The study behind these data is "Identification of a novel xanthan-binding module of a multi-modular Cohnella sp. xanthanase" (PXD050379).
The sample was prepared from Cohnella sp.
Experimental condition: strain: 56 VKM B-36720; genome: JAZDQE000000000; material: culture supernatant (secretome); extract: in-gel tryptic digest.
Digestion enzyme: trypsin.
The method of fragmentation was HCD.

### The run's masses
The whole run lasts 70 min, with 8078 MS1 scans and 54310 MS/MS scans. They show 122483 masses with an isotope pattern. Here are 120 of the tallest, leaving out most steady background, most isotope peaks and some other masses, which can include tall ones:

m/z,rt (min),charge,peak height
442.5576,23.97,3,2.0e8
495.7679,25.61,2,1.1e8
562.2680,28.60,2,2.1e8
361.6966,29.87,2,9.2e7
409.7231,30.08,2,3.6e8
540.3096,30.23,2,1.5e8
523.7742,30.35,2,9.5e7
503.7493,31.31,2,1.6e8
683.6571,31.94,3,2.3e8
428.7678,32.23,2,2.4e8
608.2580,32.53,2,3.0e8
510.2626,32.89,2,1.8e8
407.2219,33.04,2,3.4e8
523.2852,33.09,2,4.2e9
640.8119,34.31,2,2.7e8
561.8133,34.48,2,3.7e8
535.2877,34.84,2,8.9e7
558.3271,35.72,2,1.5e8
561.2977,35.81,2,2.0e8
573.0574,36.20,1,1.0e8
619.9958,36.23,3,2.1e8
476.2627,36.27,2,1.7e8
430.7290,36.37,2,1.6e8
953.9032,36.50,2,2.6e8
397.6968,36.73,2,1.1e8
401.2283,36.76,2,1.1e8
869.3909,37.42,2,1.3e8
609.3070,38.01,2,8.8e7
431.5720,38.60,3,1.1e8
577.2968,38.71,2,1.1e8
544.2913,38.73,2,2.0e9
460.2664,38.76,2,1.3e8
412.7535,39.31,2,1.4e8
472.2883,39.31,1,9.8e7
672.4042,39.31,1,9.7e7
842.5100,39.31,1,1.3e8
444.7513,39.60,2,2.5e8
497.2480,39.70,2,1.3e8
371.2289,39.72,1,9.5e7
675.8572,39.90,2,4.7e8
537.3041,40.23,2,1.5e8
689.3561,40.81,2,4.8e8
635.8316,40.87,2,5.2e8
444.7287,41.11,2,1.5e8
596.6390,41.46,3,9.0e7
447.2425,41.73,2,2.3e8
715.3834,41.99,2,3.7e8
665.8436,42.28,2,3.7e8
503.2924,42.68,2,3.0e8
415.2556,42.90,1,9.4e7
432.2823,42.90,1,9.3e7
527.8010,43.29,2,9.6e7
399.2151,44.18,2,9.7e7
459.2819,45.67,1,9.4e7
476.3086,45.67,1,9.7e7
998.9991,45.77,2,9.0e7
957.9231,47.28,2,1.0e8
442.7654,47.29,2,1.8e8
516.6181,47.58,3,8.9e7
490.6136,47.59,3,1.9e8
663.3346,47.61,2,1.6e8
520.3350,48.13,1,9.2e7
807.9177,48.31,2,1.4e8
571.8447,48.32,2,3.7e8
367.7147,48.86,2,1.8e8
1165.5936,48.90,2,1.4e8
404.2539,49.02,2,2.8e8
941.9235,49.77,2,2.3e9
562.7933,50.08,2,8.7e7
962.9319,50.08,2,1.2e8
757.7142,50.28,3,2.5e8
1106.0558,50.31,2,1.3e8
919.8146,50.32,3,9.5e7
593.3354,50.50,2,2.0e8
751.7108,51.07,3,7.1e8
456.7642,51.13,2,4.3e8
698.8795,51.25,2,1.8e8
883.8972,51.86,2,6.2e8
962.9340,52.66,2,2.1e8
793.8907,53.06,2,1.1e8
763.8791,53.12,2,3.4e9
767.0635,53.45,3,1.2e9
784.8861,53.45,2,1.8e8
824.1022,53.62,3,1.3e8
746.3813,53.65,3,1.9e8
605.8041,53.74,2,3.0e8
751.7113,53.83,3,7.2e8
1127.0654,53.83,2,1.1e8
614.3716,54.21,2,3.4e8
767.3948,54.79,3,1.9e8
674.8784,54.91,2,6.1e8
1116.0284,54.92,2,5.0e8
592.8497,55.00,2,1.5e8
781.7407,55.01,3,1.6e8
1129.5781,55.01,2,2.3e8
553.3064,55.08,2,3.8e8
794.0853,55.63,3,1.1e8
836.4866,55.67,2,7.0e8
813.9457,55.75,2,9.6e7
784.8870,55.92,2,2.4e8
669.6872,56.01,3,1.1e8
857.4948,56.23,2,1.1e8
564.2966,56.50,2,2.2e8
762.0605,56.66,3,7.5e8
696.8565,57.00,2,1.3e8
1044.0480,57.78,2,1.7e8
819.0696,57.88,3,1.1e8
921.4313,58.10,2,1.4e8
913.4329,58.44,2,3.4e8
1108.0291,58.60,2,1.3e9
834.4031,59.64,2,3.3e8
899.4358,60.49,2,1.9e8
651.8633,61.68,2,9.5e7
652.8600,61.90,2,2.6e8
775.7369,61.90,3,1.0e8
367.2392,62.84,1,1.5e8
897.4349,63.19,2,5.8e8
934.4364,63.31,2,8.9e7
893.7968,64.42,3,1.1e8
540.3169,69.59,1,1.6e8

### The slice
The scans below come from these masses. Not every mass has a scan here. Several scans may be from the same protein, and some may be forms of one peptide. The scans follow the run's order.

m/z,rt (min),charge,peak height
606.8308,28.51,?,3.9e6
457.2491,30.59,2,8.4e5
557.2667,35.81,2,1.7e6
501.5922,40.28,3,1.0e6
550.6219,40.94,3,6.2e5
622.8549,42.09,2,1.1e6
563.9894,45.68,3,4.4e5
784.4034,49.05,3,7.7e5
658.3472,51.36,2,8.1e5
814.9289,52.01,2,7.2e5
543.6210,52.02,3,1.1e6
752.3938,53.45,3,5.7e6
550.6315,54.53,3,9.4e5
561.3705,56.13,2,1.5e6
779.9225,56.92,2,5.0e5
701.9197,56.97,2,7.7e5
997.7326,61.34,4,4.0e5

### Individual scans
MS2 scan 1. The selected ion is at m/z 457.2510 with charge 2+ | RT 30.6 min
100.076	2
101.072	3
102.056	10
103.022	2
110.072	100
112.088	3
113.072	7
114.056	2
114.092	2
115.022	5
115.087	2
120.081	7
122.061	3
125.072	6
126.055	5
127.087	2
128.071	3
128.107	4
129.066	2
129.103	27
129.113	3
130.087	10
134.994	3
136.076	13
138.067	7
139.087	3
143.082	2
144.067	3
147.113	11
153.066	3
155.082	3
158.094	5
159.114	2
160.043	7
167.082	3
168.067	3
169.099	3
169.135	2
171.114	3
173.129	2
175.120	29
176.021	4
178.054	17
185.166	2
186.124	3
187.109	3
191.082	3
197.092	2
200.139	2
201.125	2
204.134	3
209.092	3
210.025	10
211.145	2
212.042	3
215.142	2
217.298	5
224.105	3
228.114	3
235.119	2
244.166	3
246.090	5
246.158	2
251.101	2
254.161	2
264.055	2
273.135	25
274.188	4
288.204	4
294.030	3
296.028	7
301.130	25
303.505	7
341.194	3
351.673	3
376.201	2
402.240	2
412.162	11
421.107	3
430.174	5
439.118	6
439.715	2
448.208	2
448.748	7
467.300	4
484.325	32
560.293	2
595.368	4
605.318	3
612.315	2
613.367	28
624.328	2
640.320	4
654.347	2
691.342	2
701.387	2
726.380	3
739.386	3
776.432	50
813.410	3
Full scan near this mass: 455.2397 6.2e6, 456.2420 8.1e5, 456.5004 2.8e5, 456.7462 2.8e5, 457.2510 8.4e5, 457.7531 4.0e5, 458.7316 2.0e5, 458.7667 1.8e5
Putative IDs:
1) HYEPLVR (prob. 98%)
Assigned peaks: 175.12 [y1 +R], 274.19 [y2 +V], 484.33 [y4 +PL], 613.37 [y5 +E], 776.43 [y6 +Y], 301.13 [b2 +HY], 430.17 [b3 +E], 739.39 [b6 +PLV], 158.09 [y1-NH3], 467.30 [y4-NH3], 412.16 [b3-H2O], 273.14 [a2], 211.15 [PL internal], 102.06 [imm. E], 110.07 [imm. H], 112.09 [imm. R-NH3], 129.11 [imm. R], 136.08 [imm. Y]

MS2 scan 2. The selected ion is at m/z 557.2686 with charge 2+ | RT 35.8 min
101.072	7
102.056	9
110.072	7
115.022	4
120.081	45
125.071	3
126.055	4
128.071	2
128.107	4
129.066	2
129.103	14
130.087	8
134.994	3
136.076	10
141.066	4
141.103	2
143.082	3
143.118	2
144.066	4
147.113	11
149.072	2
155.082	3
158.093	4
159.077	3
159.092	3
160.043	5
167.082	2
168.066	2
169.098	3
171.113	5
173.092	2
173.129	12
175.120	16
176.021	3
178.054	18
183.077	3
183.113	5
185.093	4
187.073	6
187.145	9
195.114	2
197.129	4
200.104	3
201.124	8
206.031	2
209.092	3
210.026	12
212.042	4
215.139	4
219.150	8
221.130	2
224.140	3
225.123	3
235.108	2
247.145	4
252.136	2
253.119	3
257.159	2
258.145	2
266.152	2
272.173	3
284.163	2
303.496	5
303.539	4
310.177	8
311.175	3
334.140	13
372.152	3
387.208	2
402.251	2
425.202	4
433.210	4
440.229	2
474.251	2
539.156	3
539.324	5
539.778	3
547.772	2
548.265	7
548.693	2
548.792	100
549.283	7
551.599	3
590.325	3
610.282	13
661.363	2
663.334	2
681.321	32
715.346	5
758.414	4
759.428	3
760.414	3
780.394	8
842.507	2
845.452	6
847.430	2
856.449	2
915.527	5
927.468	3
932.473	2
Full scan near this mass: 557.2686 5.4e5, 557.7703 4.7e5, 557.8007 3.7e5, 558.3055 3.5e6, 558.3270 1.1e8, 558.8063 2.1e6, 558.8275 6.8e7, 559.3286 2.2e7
Putative IDs:
1) DAFVFTEER (prob. 98%)
Assigned peaks: 175.12 [y1 +R], 780.39 [y6], 927.47 [y7 +F], 187.07 [b2 +DA], 334.14 [b3 +F], 433.21 [b4 +V], 681.32 [b6 +FT], 158.09 [y1-NH3], 159.08 [a2], 548.27 [prec-H2O++], 102.06 [imm. E], 120.08 [imm. F]

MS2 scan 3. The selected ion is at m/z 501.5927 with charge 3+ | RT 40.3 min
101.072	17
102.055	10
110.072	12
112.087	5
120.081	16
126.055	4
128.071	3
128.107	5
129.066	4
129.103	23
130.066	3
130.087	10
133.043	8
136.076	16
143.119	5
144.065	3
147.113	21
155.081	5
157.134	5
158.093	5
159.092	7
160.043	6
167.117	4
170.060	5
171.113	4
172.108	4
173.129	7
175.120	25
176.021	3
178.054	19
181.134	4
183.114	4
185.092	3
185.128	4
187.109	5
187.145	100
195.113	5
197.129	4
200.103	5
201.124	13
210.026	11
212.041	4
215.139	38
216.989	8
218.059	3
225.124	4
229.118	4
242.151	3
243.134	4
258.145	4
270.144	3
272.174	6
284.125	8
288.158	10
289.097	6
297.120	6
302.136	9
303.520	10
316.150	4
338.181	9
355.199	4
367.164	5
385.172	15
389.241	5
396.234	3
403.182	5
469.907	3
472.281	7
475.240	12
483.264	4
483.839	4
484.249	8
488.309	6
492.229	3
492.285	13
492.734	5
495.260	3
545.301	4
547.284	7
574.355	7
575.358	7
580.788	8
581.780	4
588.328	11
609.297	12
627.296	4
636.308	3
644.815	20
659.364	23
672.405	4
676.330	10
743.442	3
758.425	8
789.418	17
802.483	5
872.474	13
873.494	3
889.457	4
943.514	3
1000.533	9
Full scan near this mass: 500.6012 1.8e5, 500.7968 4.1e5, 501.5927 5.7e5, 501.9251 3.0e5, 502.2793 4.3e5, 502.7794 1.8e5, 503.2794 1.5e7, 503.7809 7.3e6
Putative IDs:
1) TLAGC(cam)GANVAIHYR (prob. 99%)
Assigned peaks: 175.12 [y1 +R], 338.18 [y2 +Y], 475.24 [y3 +H], 588.33 [y4 +I], 659.36 [y5 +A], 758.43 [y6 +V], 872.47 [y7 +N], 943.51 [y8 +A], 1000.53 [y9 +G], 580.79 [y10++ +C(cam)], 609.30 [y11++ +G], 644.82 [y12++ +A], 215.14 [b2 +TL], 158.09 [y1-NH3], 636.31 [y12-NH3++], 197.13 [b2-H2O], 187.15 [a2], 242.15 [LAG internal], 289.10 [AGC(cam) internal], 110.07 [imm. H], 112.09 [imm. R-NH3], 133.04 [imm. C(cam)], 136.08 [imm. Y]

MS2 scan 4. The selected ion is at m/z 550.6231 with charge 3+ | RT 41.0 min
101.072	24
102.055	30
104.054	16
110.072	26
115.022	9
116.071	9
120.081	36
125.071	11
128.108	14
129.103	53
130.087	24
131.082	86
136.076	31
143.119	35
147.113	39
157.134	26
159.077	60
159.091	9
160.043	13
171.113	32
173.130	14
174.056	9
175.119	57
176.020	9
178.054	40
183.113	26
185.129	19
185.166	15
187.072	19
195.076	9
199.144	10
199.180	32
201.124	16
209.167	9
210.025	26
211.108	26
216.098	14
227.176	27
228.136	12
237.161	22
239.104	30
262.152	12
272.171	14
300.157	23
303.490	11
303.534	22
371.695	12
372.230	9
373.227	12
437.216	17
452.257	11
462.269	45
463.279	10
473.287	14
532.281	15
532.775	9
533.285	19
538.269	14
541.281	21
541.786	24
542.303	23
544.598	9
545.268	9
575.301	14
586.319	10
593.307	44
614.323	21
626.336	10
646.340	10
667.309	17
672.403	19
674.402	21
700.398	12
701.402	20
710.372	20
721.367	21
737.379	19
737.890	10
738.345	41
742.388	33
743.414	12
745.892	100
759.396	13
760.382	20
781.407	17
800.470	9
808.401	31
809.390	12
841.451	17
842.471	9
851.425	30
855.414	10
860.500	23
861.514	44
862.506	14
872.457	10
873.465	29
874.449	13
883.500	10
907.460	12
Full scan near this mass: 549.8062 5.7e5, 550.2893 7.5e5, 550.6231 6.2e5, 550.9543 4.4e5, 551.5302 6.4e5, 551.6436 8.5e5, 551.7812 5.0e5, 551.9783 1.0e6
Putative IDs:
1) SAADRLQVSQMSISR via the M+1 peak (prob. 99%)
Assigned peaks: 175.12 [y1 +R], 262.15 [y2 +S], 462.27 [y4 +SI], 593.31 [y5 +M], 721.37 [y6 +Q], 808.40 [y7 +S], 907.46 [y8 +V], 710.37 [y12++], 745.89 [y13++ +A], 781.41 [y14++ +A], 159.08 [b2 +SA], 614.32 [b6], 742.39 [b7 +Q], 371.70 [b7++], 841.45 [b8 +V], 575.30 [y5-H2O], 737.38 [y13-NH3++], 131.08 [a2], 101.07 [imm. Q], 104.05 [imm. M]

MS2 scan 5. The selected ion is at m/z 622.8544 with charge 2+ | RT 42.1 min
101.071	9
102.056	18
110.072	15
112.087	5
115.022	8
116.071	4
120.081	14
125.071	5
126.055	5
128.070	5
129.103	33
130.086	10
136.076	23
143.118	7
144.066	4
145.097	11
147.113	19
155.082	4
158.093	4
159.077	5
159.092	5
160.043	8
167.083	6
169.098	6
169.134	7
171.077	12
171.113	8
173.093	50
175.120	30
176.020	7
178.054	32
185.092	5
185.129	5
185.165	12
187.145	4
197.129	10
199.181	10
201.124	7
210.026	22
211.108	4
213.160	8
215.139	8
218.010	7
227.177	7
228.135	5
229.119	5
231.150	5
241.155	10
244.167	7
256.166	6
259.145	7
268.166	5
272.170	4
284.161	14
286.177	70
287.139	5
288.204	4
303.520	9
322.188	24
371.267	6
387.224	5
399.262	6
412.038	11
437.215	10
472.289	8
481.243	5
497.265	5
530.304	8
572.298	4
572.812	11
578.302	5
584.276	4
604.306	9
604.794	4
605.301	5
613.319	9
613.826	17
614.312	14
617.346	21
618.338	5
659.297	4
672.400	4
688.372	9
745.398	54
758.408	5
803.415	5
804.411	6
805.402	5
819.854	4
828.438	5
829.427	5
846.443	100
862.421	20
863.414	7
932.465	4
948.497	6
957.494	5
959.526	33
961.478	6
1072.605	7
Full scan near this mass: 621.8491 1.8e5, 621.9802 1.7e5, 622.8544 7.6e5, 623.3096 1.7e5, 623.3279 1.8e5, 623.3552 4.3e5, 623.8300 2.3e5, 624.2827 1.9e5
Putative IDs:
1) TALITGASGQLGR (prob. 99%)
Assigned peaks: 175.12 [y1 +R], 530.30 [y5], 617.35 [y6 +S], 688.37 [y7 +A], 745.40 [y8 +G], 846.44 [y9 +T], 959.53 [y10 +I], 1072.61 [y11 +L], 173.09 [b2 +TA], 286.18 [b3 +L], 399.26 [b4 +I], 158.09 [y1-NH3], 828.44 [y9-H2O], 829.43 [y9-NH3], 155.08 [b2-H2O], 268.17 [b3-H2O], 145.10 [a2], 371.27 [a4], 101.07 [imm. Q], 112.09 [imm. R-NH3]

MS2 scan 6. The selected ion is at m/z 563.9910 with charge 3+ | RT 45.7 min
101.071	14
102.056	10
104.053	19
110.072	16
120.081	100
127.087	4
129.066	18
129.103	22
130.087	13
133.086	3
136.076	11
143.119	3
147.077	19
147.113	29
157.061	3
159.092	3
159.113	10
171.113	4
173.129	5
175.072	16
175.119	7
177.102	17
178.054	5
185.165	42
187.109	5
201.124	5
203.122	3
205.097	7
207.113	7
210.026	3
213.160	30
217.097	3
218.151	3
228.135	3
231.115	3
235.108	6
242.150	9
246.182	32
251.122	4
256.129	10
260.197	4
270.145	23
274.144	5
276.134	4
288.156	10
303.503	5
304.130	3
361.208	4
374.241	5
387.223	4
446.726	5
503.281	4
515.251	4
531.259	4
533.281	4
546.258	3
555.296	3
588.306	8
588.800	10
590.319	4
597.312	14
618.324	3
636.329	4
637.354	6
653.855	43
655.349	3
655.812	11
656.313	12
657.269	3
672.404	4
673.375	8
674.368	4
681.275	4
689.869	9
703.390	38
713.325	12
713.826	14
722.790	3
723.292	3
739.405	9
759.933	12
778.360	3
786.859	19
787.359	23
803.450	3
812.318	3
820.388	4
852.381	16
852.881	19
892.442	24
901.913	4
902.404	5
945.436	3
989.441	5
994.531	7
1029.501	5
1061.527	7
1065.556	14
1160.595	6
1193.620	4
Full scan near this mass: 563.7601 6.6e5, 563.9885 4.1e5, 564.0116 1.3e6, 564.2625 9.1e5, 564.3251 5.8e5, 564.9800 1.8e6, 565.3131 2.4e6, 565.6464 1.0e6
Putative IDs:
1) VIVAGAGGAAHLPGMVAAK (prob. 75%)
Assigned peaks: 147.11 [y1 +K], 218.15 [y2 +A], 673.38 [y7], 590.32 [y13++], 689.87 [y16++ +AGA], 739.41 [y17++ +V], 213.16 [b2 +VI], 129.10 [y1-H2O], 130.09 [y1-NH3], 201.12 [y2-NH3], 185.17 [a2], 104.05 [imm. M], 110.07 [imm. H]
Probably mixed in: SSIVLQADNKYIDVK (3+), giving 175.07 [b2], 246.18 [y2], 288.16 [b3], 361.21 [y3], 387.22 [b4], 637.35 [y5], 1065.56 [y9], 1193.62 [y10]

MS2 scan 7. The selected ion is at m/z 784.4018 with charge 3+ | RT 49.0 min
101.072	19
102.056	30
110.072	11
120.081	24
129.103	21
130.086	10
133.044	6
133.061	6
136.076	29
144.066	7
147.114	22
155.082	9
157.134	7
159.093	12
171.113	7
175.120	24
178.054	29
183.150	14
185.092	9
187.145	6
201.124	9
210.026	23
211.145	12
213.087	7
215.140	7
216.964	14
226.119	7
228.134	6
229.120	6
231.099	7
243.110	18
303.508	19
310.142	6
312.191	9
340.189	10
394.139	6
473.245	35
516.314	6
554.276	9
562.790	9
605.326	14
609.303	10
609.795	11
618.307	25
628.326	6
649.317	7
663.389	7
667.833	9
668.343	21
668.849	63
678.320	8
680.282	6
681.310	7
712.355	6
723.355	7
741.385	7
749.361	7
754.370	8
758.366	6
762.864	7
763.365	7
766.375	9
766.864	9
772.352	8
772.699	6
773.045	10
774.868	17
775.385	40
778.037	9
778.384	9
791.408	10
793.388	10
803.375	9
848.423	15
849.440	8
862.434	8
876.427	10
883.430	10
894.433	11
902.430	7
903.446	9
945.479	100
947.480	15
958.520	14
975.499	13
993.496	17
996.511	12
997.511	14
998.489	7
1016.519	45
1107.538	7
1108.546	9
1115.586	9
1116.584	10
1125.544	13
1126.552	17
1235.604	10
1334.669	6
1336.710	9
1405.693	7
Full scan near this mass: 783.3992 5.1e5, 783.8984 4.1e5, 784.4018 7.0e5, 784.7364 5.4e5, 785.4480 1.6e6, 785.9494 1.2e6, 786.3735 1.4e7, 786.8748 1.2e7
Putative IDs:
1) EVGEHQITVNQVAPGWTISER via the M+1 peak (prob. 99%)
Assigned peaks: 175.12 [y1 +R], 605.33 [y5], 791.41 [y6 +W], 848.42 [y7 +G], 945.48 [y8 +P], 473.25 [y8++], 1016.52 [y9 +A], 1115.59 [y10 +V], 229.12 [b2 +EV], 793.39 [b7], 894.43 [b8 +T], 993.50 [b9 +V], 1107.54 [b10 +N], 554.28 [b10++], 1235.60 [b11 +Q], 618.31 [b11++], 1334.67 [b12 +V], 667.83 [b12++], 1405.69 [b13 +A], 998.49 [y9-H2O], 775.39 [b7-H2O], 876.43 [b8-H2O], 975.50 [b9-H2O], 609.30 [b11-H2O++], 609.80 [b11-NH3++], 102.06 [a1], 201.12 [a2], 778.38 [prec-NH3+++], 226.12 [APG internal], 101.07 [imm. Q], 110.07 [imm. H], 159.09 [imm. W], 1108.55 [b10 M+1], 1116.58 [y10 M+1]

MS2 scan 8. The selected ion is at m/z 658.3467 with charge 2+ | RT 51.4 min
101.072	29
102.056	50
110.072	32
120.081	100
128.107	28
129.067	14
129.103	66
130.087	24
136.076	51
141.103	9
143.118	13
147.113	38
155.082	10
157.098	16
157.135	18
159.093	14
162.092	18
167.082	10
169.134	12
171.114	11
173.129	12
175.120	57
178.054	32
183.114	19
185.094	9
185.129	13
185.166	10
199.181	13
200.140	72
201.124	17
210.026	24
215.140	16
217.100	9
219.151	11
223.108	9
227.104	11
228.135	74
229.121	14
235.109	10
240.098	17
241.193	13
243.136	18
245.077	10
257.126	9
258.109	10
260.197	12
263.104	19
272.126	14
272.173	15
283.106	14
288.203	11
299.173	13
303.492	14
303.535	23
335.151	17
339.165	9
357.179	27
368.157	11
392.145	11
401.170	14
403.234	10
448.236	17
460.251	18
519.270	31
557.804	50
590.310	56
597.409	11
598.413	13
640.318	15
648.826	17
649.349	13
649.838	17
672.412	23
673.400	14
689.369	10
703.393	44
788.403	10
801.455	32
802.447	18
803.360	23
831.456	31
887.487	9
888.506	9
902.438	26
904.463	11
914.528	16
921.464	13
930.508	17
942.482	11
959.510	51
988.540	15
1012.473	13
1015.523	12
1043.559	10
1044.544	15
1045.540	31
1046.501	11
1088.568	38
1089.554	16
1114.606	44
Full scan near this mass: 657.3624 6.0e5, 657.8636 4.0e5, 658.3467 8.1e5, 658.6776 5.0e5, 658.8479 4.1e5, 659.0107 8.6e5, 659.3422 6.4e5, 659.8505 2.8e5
Putative IDs:
1) NLEQQLAAIC(cam)R (prob. 99%)
Assigned peaks: 175.12 [y1 +R], 335.15 [y2 +C(cam)], 448.24 [y3 +I], 519.27 [y4 +A], 590.31 [y5 +A], 703.39 [y6 +L], 831.46 [y7 +Q], 959.51 [y8 +Q], 228.14 [b2 +NL], 357.18 [b3 +E], 942.48 [y8-NH3], 339.17 [b3-H2O], 200.14 [a2], 649.84 [prec-NH3++], 101.07 [imm. Q], 102.06 [imm. E]

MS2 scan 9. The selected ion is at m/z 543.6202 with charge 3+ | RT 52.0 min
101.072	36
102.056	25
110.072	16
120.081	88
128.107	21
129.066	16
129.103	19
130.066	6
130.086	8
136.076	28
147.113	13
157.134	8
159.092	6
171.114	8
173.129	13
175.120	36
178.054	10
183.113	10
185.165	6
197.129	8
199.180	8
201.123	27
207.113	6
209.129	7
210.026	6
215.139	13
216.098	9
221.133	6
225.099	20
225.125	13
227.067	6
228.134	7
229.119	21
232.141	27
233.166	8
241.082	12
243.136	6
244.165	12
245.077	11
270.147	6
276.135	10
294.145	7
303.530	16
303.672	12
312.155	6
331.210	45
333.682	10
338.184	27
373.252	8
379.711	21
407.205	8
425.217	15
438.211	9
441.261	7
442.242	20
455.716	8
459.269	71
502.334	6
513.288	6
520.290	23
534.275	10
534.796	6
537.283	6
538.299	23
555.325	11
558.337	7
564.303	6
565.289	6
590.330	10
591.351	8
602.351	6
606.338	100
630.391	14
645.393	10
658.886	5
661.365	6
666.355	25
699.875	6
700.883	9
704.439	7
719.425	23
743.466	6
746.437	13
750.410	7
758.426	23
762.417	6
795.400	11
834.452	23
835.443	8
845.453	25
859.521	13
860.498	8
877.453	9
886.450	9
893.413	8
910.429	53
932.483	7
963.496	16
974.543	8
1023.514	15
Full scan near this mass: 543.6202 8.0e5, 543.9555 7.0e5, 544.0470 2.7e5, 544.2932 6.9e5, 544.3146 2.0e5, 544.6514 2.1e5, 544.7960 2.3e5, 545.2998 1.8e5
Putative IDs:
1) SHLSLQEDLFQVGR (prob. 99%)
Assigned peaks: 175.12 [y1 +R], 232.14 [y2 +G], 331.21 [y3 +V], 459.27 [y4 +Q], 606.34 [y5 +F], 303.67 [y5++], 719.43 [y6 +L], 834.45 [y7 +D], 963.50 [y8 +E], 225.10 [b2 +SH], 338.18 [b3 +L], 425.22 [b4 +S], 538.30 [b5 +L], 666.36 [b6 +Q], 333.68 [b6++], 795.40 [b7 +E], 910.43 [b8 +D], 455.72 [b8++], 1023.51 [b9 +L], 441.26 [y4-H2O], 442.24 [y4-NH3], 407.21 [b4-H2O], 520.29 [b5-H2O], 893.41 [b8-NH3], 173.13 [LS-CO internal], 183.11 [LS-H2O internal], 201.12 [LS internal], 227.07 [ED-H2O internal], 228.13 [QV internal], 229.12 [DL internal], 245.08 [ED internal], 276.14 [FQ internal], 101.07 [imm. Q], 102.06 [imm. E], 110.07 [imm. H], 120.08 [imm. F]

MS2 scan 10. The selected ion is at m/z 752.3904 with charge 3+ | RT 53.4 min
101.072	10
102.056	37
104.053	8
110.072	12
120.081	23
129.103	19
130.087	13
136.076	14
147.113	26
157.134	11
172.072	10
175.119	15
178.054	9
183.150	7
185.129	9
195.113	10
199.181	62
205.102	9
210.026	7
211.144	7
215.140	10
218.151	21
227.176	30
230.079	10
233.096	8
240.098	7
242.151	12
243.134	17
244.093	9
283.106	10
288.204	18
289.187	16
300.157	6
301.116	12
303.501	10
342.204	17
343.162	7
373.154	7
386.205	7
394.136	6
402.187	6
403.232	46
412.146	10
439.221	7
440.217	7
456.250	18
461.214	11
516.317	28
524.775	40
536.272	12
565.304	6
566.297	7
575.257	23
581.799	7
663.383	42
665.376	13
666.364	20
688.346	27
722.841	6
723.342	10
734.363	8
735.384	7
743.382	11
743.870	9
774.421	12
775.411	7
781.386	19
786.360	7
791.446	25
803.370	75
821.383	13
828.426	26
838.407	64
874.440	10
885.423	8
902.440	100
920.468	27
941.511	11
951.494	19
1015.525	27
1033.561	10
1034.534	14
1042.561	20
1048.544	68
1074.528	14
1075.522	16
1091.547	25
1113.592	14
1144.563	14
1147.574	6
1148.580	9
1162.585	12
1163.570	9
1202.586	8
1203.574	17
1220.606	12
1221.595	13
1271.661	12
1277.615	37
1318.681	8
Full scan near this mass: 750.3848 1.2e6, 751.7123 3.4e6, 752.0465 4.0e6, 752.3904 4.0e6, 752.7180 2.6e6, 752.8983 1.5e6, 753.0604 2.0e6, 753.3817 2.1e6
Putative IDs: no peptide assigned

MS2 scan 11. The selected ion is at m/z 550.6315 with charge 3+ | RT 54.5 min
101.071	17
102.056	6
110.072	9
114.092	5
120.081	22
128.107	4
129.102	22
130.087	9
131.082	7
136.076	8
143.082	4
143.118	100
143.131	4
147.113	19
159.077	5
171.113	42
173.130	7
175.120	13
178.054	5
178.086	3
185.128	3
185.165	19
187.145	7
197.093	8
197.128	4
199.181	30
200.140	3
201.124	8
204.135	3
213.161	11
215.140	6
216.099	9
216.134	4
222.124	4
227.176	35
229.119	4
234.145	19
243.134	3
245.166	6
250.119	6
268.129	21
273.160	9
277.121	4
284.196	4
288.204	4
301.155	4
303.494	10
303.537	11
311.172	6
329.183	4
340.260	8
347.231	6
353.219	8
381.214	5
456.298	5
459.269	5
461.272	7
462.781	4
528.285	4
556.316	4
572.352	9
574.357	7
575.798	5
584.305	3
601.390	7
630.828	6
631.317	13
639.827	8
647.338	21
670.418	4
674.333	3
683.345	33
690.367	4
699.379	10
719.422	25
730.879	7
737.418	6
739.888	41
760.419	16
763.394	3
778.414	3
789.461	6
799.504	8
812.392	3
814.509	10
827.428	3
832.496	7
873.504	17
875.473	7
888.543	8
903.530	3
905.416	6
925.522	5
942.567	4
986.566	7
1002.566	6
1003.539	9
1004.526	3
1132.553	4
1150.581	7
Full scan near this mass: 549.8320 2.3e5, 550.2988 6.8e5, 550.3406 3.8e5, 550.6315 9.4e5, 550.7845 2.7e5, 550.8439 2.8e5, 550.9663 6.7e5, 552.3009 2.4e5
Putative IDs:
1) AVLSQFEHYINLSK via the M+1 peak (prob. 99%)
Assigned peaks: 147.11 [y1 +K], 234.15 [y2 +S], 347.23 [y3 +L], 461.27 [y4 +N], 574.36 [y5 +I], 737.42 [y6 +Y], 1150.58 [y9 +FEH], 575.80 [y9++], 639.83 [y10++ +Q], 683.35 [y11++ +S], 739.89 [y12++ +L], 171.11 [b2 +AV], 284.20 [b3 +L], 129.10 [y1-H2O], 130.09 [y1-NH3], 216.13 [y2-H2O], 630.83 [y10-H2O++], 631.32 [y10-NH3++], 674.33 [y11-H2O++], 730.88 [y12-H2O++], 353.22 [b4-H2O], 143.12 [a2], 173.13 [LS-CO internal], 185.17 [VL-CO internal], 201.12 [LS internal], 213.16 [VL internal], 216.10 [SQ internal], 277.12 [FE internal], 311.17 [LSQ-H2O internal], 329.18 [LSQ internal], 101.07 [imm. Q], 102.06 [imm. E], 110.07 [imm. H], 120.08 [imm. F], 136.08 [imm. Y]

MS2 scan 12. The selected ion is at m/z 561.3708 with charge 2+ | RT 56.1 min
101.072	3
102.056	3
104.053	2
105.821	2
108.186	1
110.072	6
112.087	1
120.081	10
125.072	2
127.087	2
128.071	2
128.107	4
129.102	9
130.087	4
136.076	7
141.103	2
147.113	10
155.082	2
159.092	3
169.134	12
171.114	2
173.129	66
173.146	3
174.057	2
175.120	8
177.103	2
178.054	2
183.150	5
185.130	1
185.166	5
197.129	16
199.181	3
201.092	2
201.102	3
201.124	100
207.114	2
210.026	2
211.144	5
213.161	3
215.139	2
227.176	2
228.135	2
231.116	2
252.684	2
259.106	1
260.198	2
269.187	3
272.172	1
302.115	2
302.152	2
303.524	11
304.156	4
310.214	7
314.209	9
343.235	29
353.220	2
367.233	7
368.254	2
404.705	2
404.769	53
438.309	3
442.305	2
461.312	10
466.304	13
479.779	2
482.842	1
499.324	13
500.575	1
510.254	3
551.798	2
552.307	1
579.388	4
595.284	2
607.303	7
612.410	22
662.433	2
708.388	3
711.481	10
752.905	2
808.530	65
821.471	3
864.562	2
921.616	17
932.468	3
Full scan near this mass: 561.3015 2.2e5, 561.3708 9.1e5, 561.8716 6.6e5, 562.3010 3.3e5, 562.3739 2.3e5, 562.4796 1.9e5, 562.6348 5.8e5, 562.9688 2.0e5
Putative IDs:
1) TVLPVIGVPVK (prob. 98%)
Assigned peaks: 147.11 [y1 +K], 343.24 [y3 +PV], 442.31 [y4 +V], 499.32 [y5 +G], 612.41 [y6 +I], 711.48 [y7 +V], 808.53 [y8 +P], 404.77 [y8++], 921.62 [y9 +L], 461.31 [y9++], 201.12 [b2 +TV], 314.21 [b3 +L], 129.10 [y1-H2O], 130.09 [y1-NH3], 173.13 [a2], 169.13 [PV-CO internal], 171.11 [IG internal], 183.15 [LP-CO internal], 185.17 [VL-CO internal], 197.13 [PV internal], 211.14 [LP internal], 213.16 [VL internal], 310.21 [VLP internal], 353.22 [GVPV internal], 367.23 [PVIG internal], 466.30 [PVIGV internal]

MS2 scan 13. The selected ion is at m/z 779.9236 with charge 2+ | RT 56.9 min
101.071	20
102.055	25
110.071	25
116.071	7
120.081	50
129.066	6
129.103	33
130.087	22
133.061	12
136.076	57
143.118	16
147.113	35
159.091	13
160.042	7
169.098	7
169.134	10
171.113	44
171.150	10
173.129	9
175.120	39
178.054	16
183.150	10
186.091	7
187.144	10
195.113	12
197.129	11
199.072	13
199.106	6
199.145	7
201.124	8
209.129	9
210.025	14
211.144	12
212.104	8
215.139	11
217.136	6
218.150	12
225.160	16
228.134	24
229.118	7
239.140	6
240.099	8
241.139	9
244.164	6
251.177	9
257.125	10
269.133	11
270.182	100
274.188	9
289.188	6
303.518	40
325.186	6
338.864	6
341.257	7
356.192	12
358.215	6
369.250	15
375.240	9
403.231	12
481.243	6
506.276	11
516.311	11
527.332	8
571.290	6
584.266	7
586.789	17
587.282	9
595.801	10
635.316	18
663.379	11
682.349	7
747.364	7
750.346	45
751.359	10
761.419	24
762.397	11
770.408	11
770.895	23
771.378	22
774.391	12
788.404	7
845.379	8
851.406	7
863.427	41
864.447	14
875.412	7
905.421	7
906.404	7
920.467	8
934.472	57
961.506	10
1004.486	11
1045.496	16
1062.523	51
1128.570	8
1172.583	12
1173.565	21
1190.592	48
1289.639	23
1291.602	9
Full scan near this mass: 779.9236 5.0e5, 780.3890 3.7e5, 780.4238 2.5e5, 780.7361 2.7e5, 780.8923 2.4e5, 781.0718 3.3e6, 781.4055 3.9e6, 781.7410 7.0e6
Putative IDs:
1) GLVVQQAIDEMTVR (prob. 99%)
Assigned peaks: 175.12 [y1 +R], 274.19 [y2 +V], 375.24 [y3 +T], 506.28 [y4 +M], 635.32 [y5 +E], 750.35 [y6 +D], 863.43 [y7 +I], 934.47 [y8 +A], 1062.52 [y9 +Q], 1190.59 [y10 +Q], 595.80 [y10++], 1289.64 [y11 +V], 171.11 [b2 +GL], 270.18 [b3 +V], 369.25 [b4 +V], 358.22 [y3-NH3], 1045.50 [y9-NH3], 1172.58 [y10-H2O], 1173.57 [y10-NH3], 586.79 [y10-H2O++], 587.28 [y10-NH3++], 143.12 [a2], 341.26 [a4], 356.19 [VQQ internal], 101.07 [imm. Q], 102.06 [imm. E]

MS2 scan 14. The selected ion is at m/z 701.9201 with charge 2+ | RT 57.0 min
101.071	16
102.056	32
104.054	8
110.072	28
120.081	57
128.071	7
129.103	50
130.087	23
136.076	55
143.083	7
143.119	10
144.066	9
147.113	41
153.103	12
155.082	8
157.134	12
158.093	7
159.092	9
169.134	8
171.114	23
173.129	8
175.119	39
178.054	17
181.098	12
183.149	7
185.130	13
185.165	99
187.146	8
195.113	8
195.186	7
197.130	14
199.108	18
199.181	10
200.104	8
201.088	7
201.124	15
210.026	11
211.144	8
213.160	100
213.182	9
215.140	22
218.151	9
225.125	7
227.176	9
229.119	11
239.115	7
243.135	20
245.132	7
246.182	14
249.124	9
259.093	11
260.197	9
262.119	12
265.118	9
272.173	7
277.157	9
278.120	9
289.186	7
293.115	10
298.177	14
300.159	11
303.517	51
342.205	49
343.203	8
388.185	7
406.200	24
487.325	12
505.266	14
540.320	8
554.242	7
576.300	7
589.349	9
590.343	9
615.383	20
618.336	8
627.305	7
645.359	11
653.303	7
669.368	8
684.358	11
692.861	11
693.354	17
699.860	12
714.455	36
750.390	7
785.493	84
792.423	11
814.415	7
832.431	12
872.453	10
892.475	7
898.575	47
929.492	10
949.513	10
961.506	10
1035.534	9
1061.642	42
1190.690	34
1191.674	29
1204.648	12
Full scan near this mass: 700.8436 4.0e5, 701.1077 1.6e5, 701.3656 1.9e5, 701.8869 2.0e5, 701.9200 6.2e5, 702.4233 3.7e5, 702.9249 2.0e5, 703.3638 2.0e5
Putative IDs:
1) VLEYLAVQQLVK (prob. 99%)
Assigned peaks: 147.11 [y1 +K], 246.18 [y2 +V], 487.33 [y4 +QL], 615.38 [y5 +Q], 714.46 [y6 +V], 785.49 [y7 +A], 898.58 [y8 +L], 1061.64 [y9 +Y], 1190.69 [y10 +E], 213.16 [b2 +VL], 342.21 [b3 +E], 505.27 [b4 +Y], 129.10 [y1-H2O], 130.09 [y1-NH3], 185.17 [a2], 388.19 [LEY-H2O internal], 406.20 [LEY internal], 101.07 [imm. Q], 102.06 [imm. E], 136.08 [imm. Y]

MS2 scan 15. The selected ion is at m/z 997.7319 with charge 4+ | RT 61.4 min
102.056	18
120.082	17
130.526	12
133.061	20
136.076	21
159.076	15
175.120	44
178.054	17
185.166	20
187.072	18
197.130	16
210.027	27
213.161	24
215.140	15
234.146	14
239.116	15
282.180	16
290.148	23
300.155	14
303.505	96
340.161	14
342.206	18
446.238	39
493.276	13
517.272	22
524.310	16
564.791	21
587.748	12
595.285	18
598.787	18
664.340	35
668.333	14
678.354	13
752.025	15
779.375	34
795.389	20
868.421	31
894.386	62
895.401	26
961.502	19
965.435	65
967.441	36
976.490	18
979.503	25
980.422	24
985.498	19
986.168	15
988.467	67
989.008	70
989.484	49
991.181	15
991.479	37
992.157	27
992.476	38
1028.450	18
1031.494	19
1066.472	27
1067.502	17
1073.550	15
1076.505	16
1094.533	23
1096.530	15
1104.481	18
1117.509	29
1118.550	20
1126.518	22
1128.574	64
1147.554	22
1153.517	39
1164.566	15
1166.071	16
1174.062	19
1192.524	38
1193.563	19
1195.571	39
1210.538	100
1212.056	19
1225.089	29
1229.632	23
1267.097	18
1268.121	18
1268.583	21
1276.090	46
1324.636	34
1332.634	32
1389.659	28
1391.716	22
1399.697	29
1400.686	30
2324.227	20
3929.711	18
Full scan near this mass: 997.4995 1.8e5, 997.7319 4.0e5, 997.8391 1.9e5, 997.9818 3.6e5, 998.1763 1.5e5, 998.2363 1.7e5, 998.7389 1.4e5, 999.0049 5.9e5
Putative IDs:
1) ELHHYVSLDTPVSQEENTATLGELIGSTADDFAGVDR via the M+1 peak (prob. 95%)
Assigned peaks: 175.12 [y1 +R], 290.15 [y2 +D], 446.24 [y4 +GV], 517.27 [y5 +A], 664.34 [y6 +F], 894.39 [y8 +DD], 965.44 [y9 +A], 1066.47 [y10 +T], 1153.52 [y11 +S], 1210.54 [y12 +G], 779.38 [b6], 979.50 [b8 +SL], 1094.53 [b9 +D], 1195.57 [b10 +T], 1391.72 [b12 +PV], 868.42 [b15++ +SQE], 1126.52 [b20++], 1276.09 [b23++ +LGE], 1332.63 [b24++ +L], 1192.52 [y12-H2O], 961.50 [b8-H2O], 1076.51 [b9-H2O], 795.39 [b14-NH3++], 1031.49 [b18-H2O++], 1067.50 [b19-NH3++], 1117.51 [b20-H2O++], 1174.06 [b21-H2O++], 1267.10 [b23-H2O++], 102.06 [a1], 215.14 [a2], 159.08 [GE-CO internal], 187.07 [GE internal], 197.13 [PV internal], 300.16 [LGE internal], 120.08 [imm. F], 136.08 [imm. Y]

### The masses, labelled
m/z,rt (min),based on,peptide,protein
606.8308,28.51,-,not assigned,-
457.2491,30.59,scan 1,HYEPLVR,Sigma-70 family RNA polymerase sigma factor (A0ABT6TL45)
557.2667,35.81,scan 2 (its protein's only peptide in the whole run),DAFVFTEER,PH domain-containing protein (A0ABT6TM70) (rests on one peptide)
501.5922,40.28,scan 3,TLAGC(cam)GANVAIHYR,SDR family oxidoreductase (A0ABT6TM16)
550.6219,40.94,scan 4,SAADRLQVSQMSISR via the M+1 peak,Sigma-70 family RNA polymerase sigma factor (A0ABT6TL45)
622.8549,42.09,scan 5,TALITGASGQLGR,SDR family oxidoreductase (A0ABT6TM16)
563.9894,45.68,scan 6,VIVAGAGGAAHLPGMVAAK (uncertain),"purE, if the peptide is right"
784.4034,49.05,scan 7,EVGEHQITVNQVAPGWTISER via the M+1 peak,SDR family oxidoreductase (A0ABT6TM16)
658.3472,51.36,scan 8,NLEQQLAAIC(cam)R,lon
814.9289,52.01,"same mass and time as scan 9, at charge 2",SHLSLQEDLFQVGR,Sigma-70 family RNA polymerase sigma factor (A0ABT6TL45)
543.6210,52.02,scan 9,SHLSLQEDLFQVGR,Sigma-70 family RNA polymerase sigma factor (A0ABT6TL45)
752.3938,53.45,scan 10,not assigned,-
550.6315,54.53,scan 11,AVLSQFEHYINLSK via the M+1 peak,lon
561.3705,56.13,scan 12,TVLPVIGVPVK,purE
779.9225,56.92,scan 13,GLVVQQAIDEMTVR,Sigma-70 family RNA polymerase sigma factor (A0ABT6TL45)
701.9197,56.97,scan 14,VLEYLAVQQLVK,lon
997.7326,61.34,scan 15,ELHHYVSLDTPVSQEENTATLGELIGSTADDFAGVDR via the M+1 peak,Sigma-70 family RNA polymerase sigma factor (A0ABT6TL45)

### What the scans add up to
- Scans 1, 4, 9, 13 and 15: 5 peptides of Sigma-70 family RNA polymerase sigma factor (KB449_21710, A0ABT6TL45, Cohnella hashimotonis). These scans cover residues 35-41, 50-63, 114-127, 156-192 and 223-237 of its 260 residues.
- Scans 3, 5 and 7: 3 peptides of SDR family oxidoreductase (KB449_21850, A0ABT6TM16, Cohnella hashimotonis). These scans cover residues 9-21, 26-39 and 175-195 of its 253 residues.
- Scans 8, 11 and 14: 3 peptides of Lon protease (lon, A0ABT6TDE1, Cohnella hashimotonis). These scans cover residues 133-146, 334-345 and 544-554 of its 807 residues.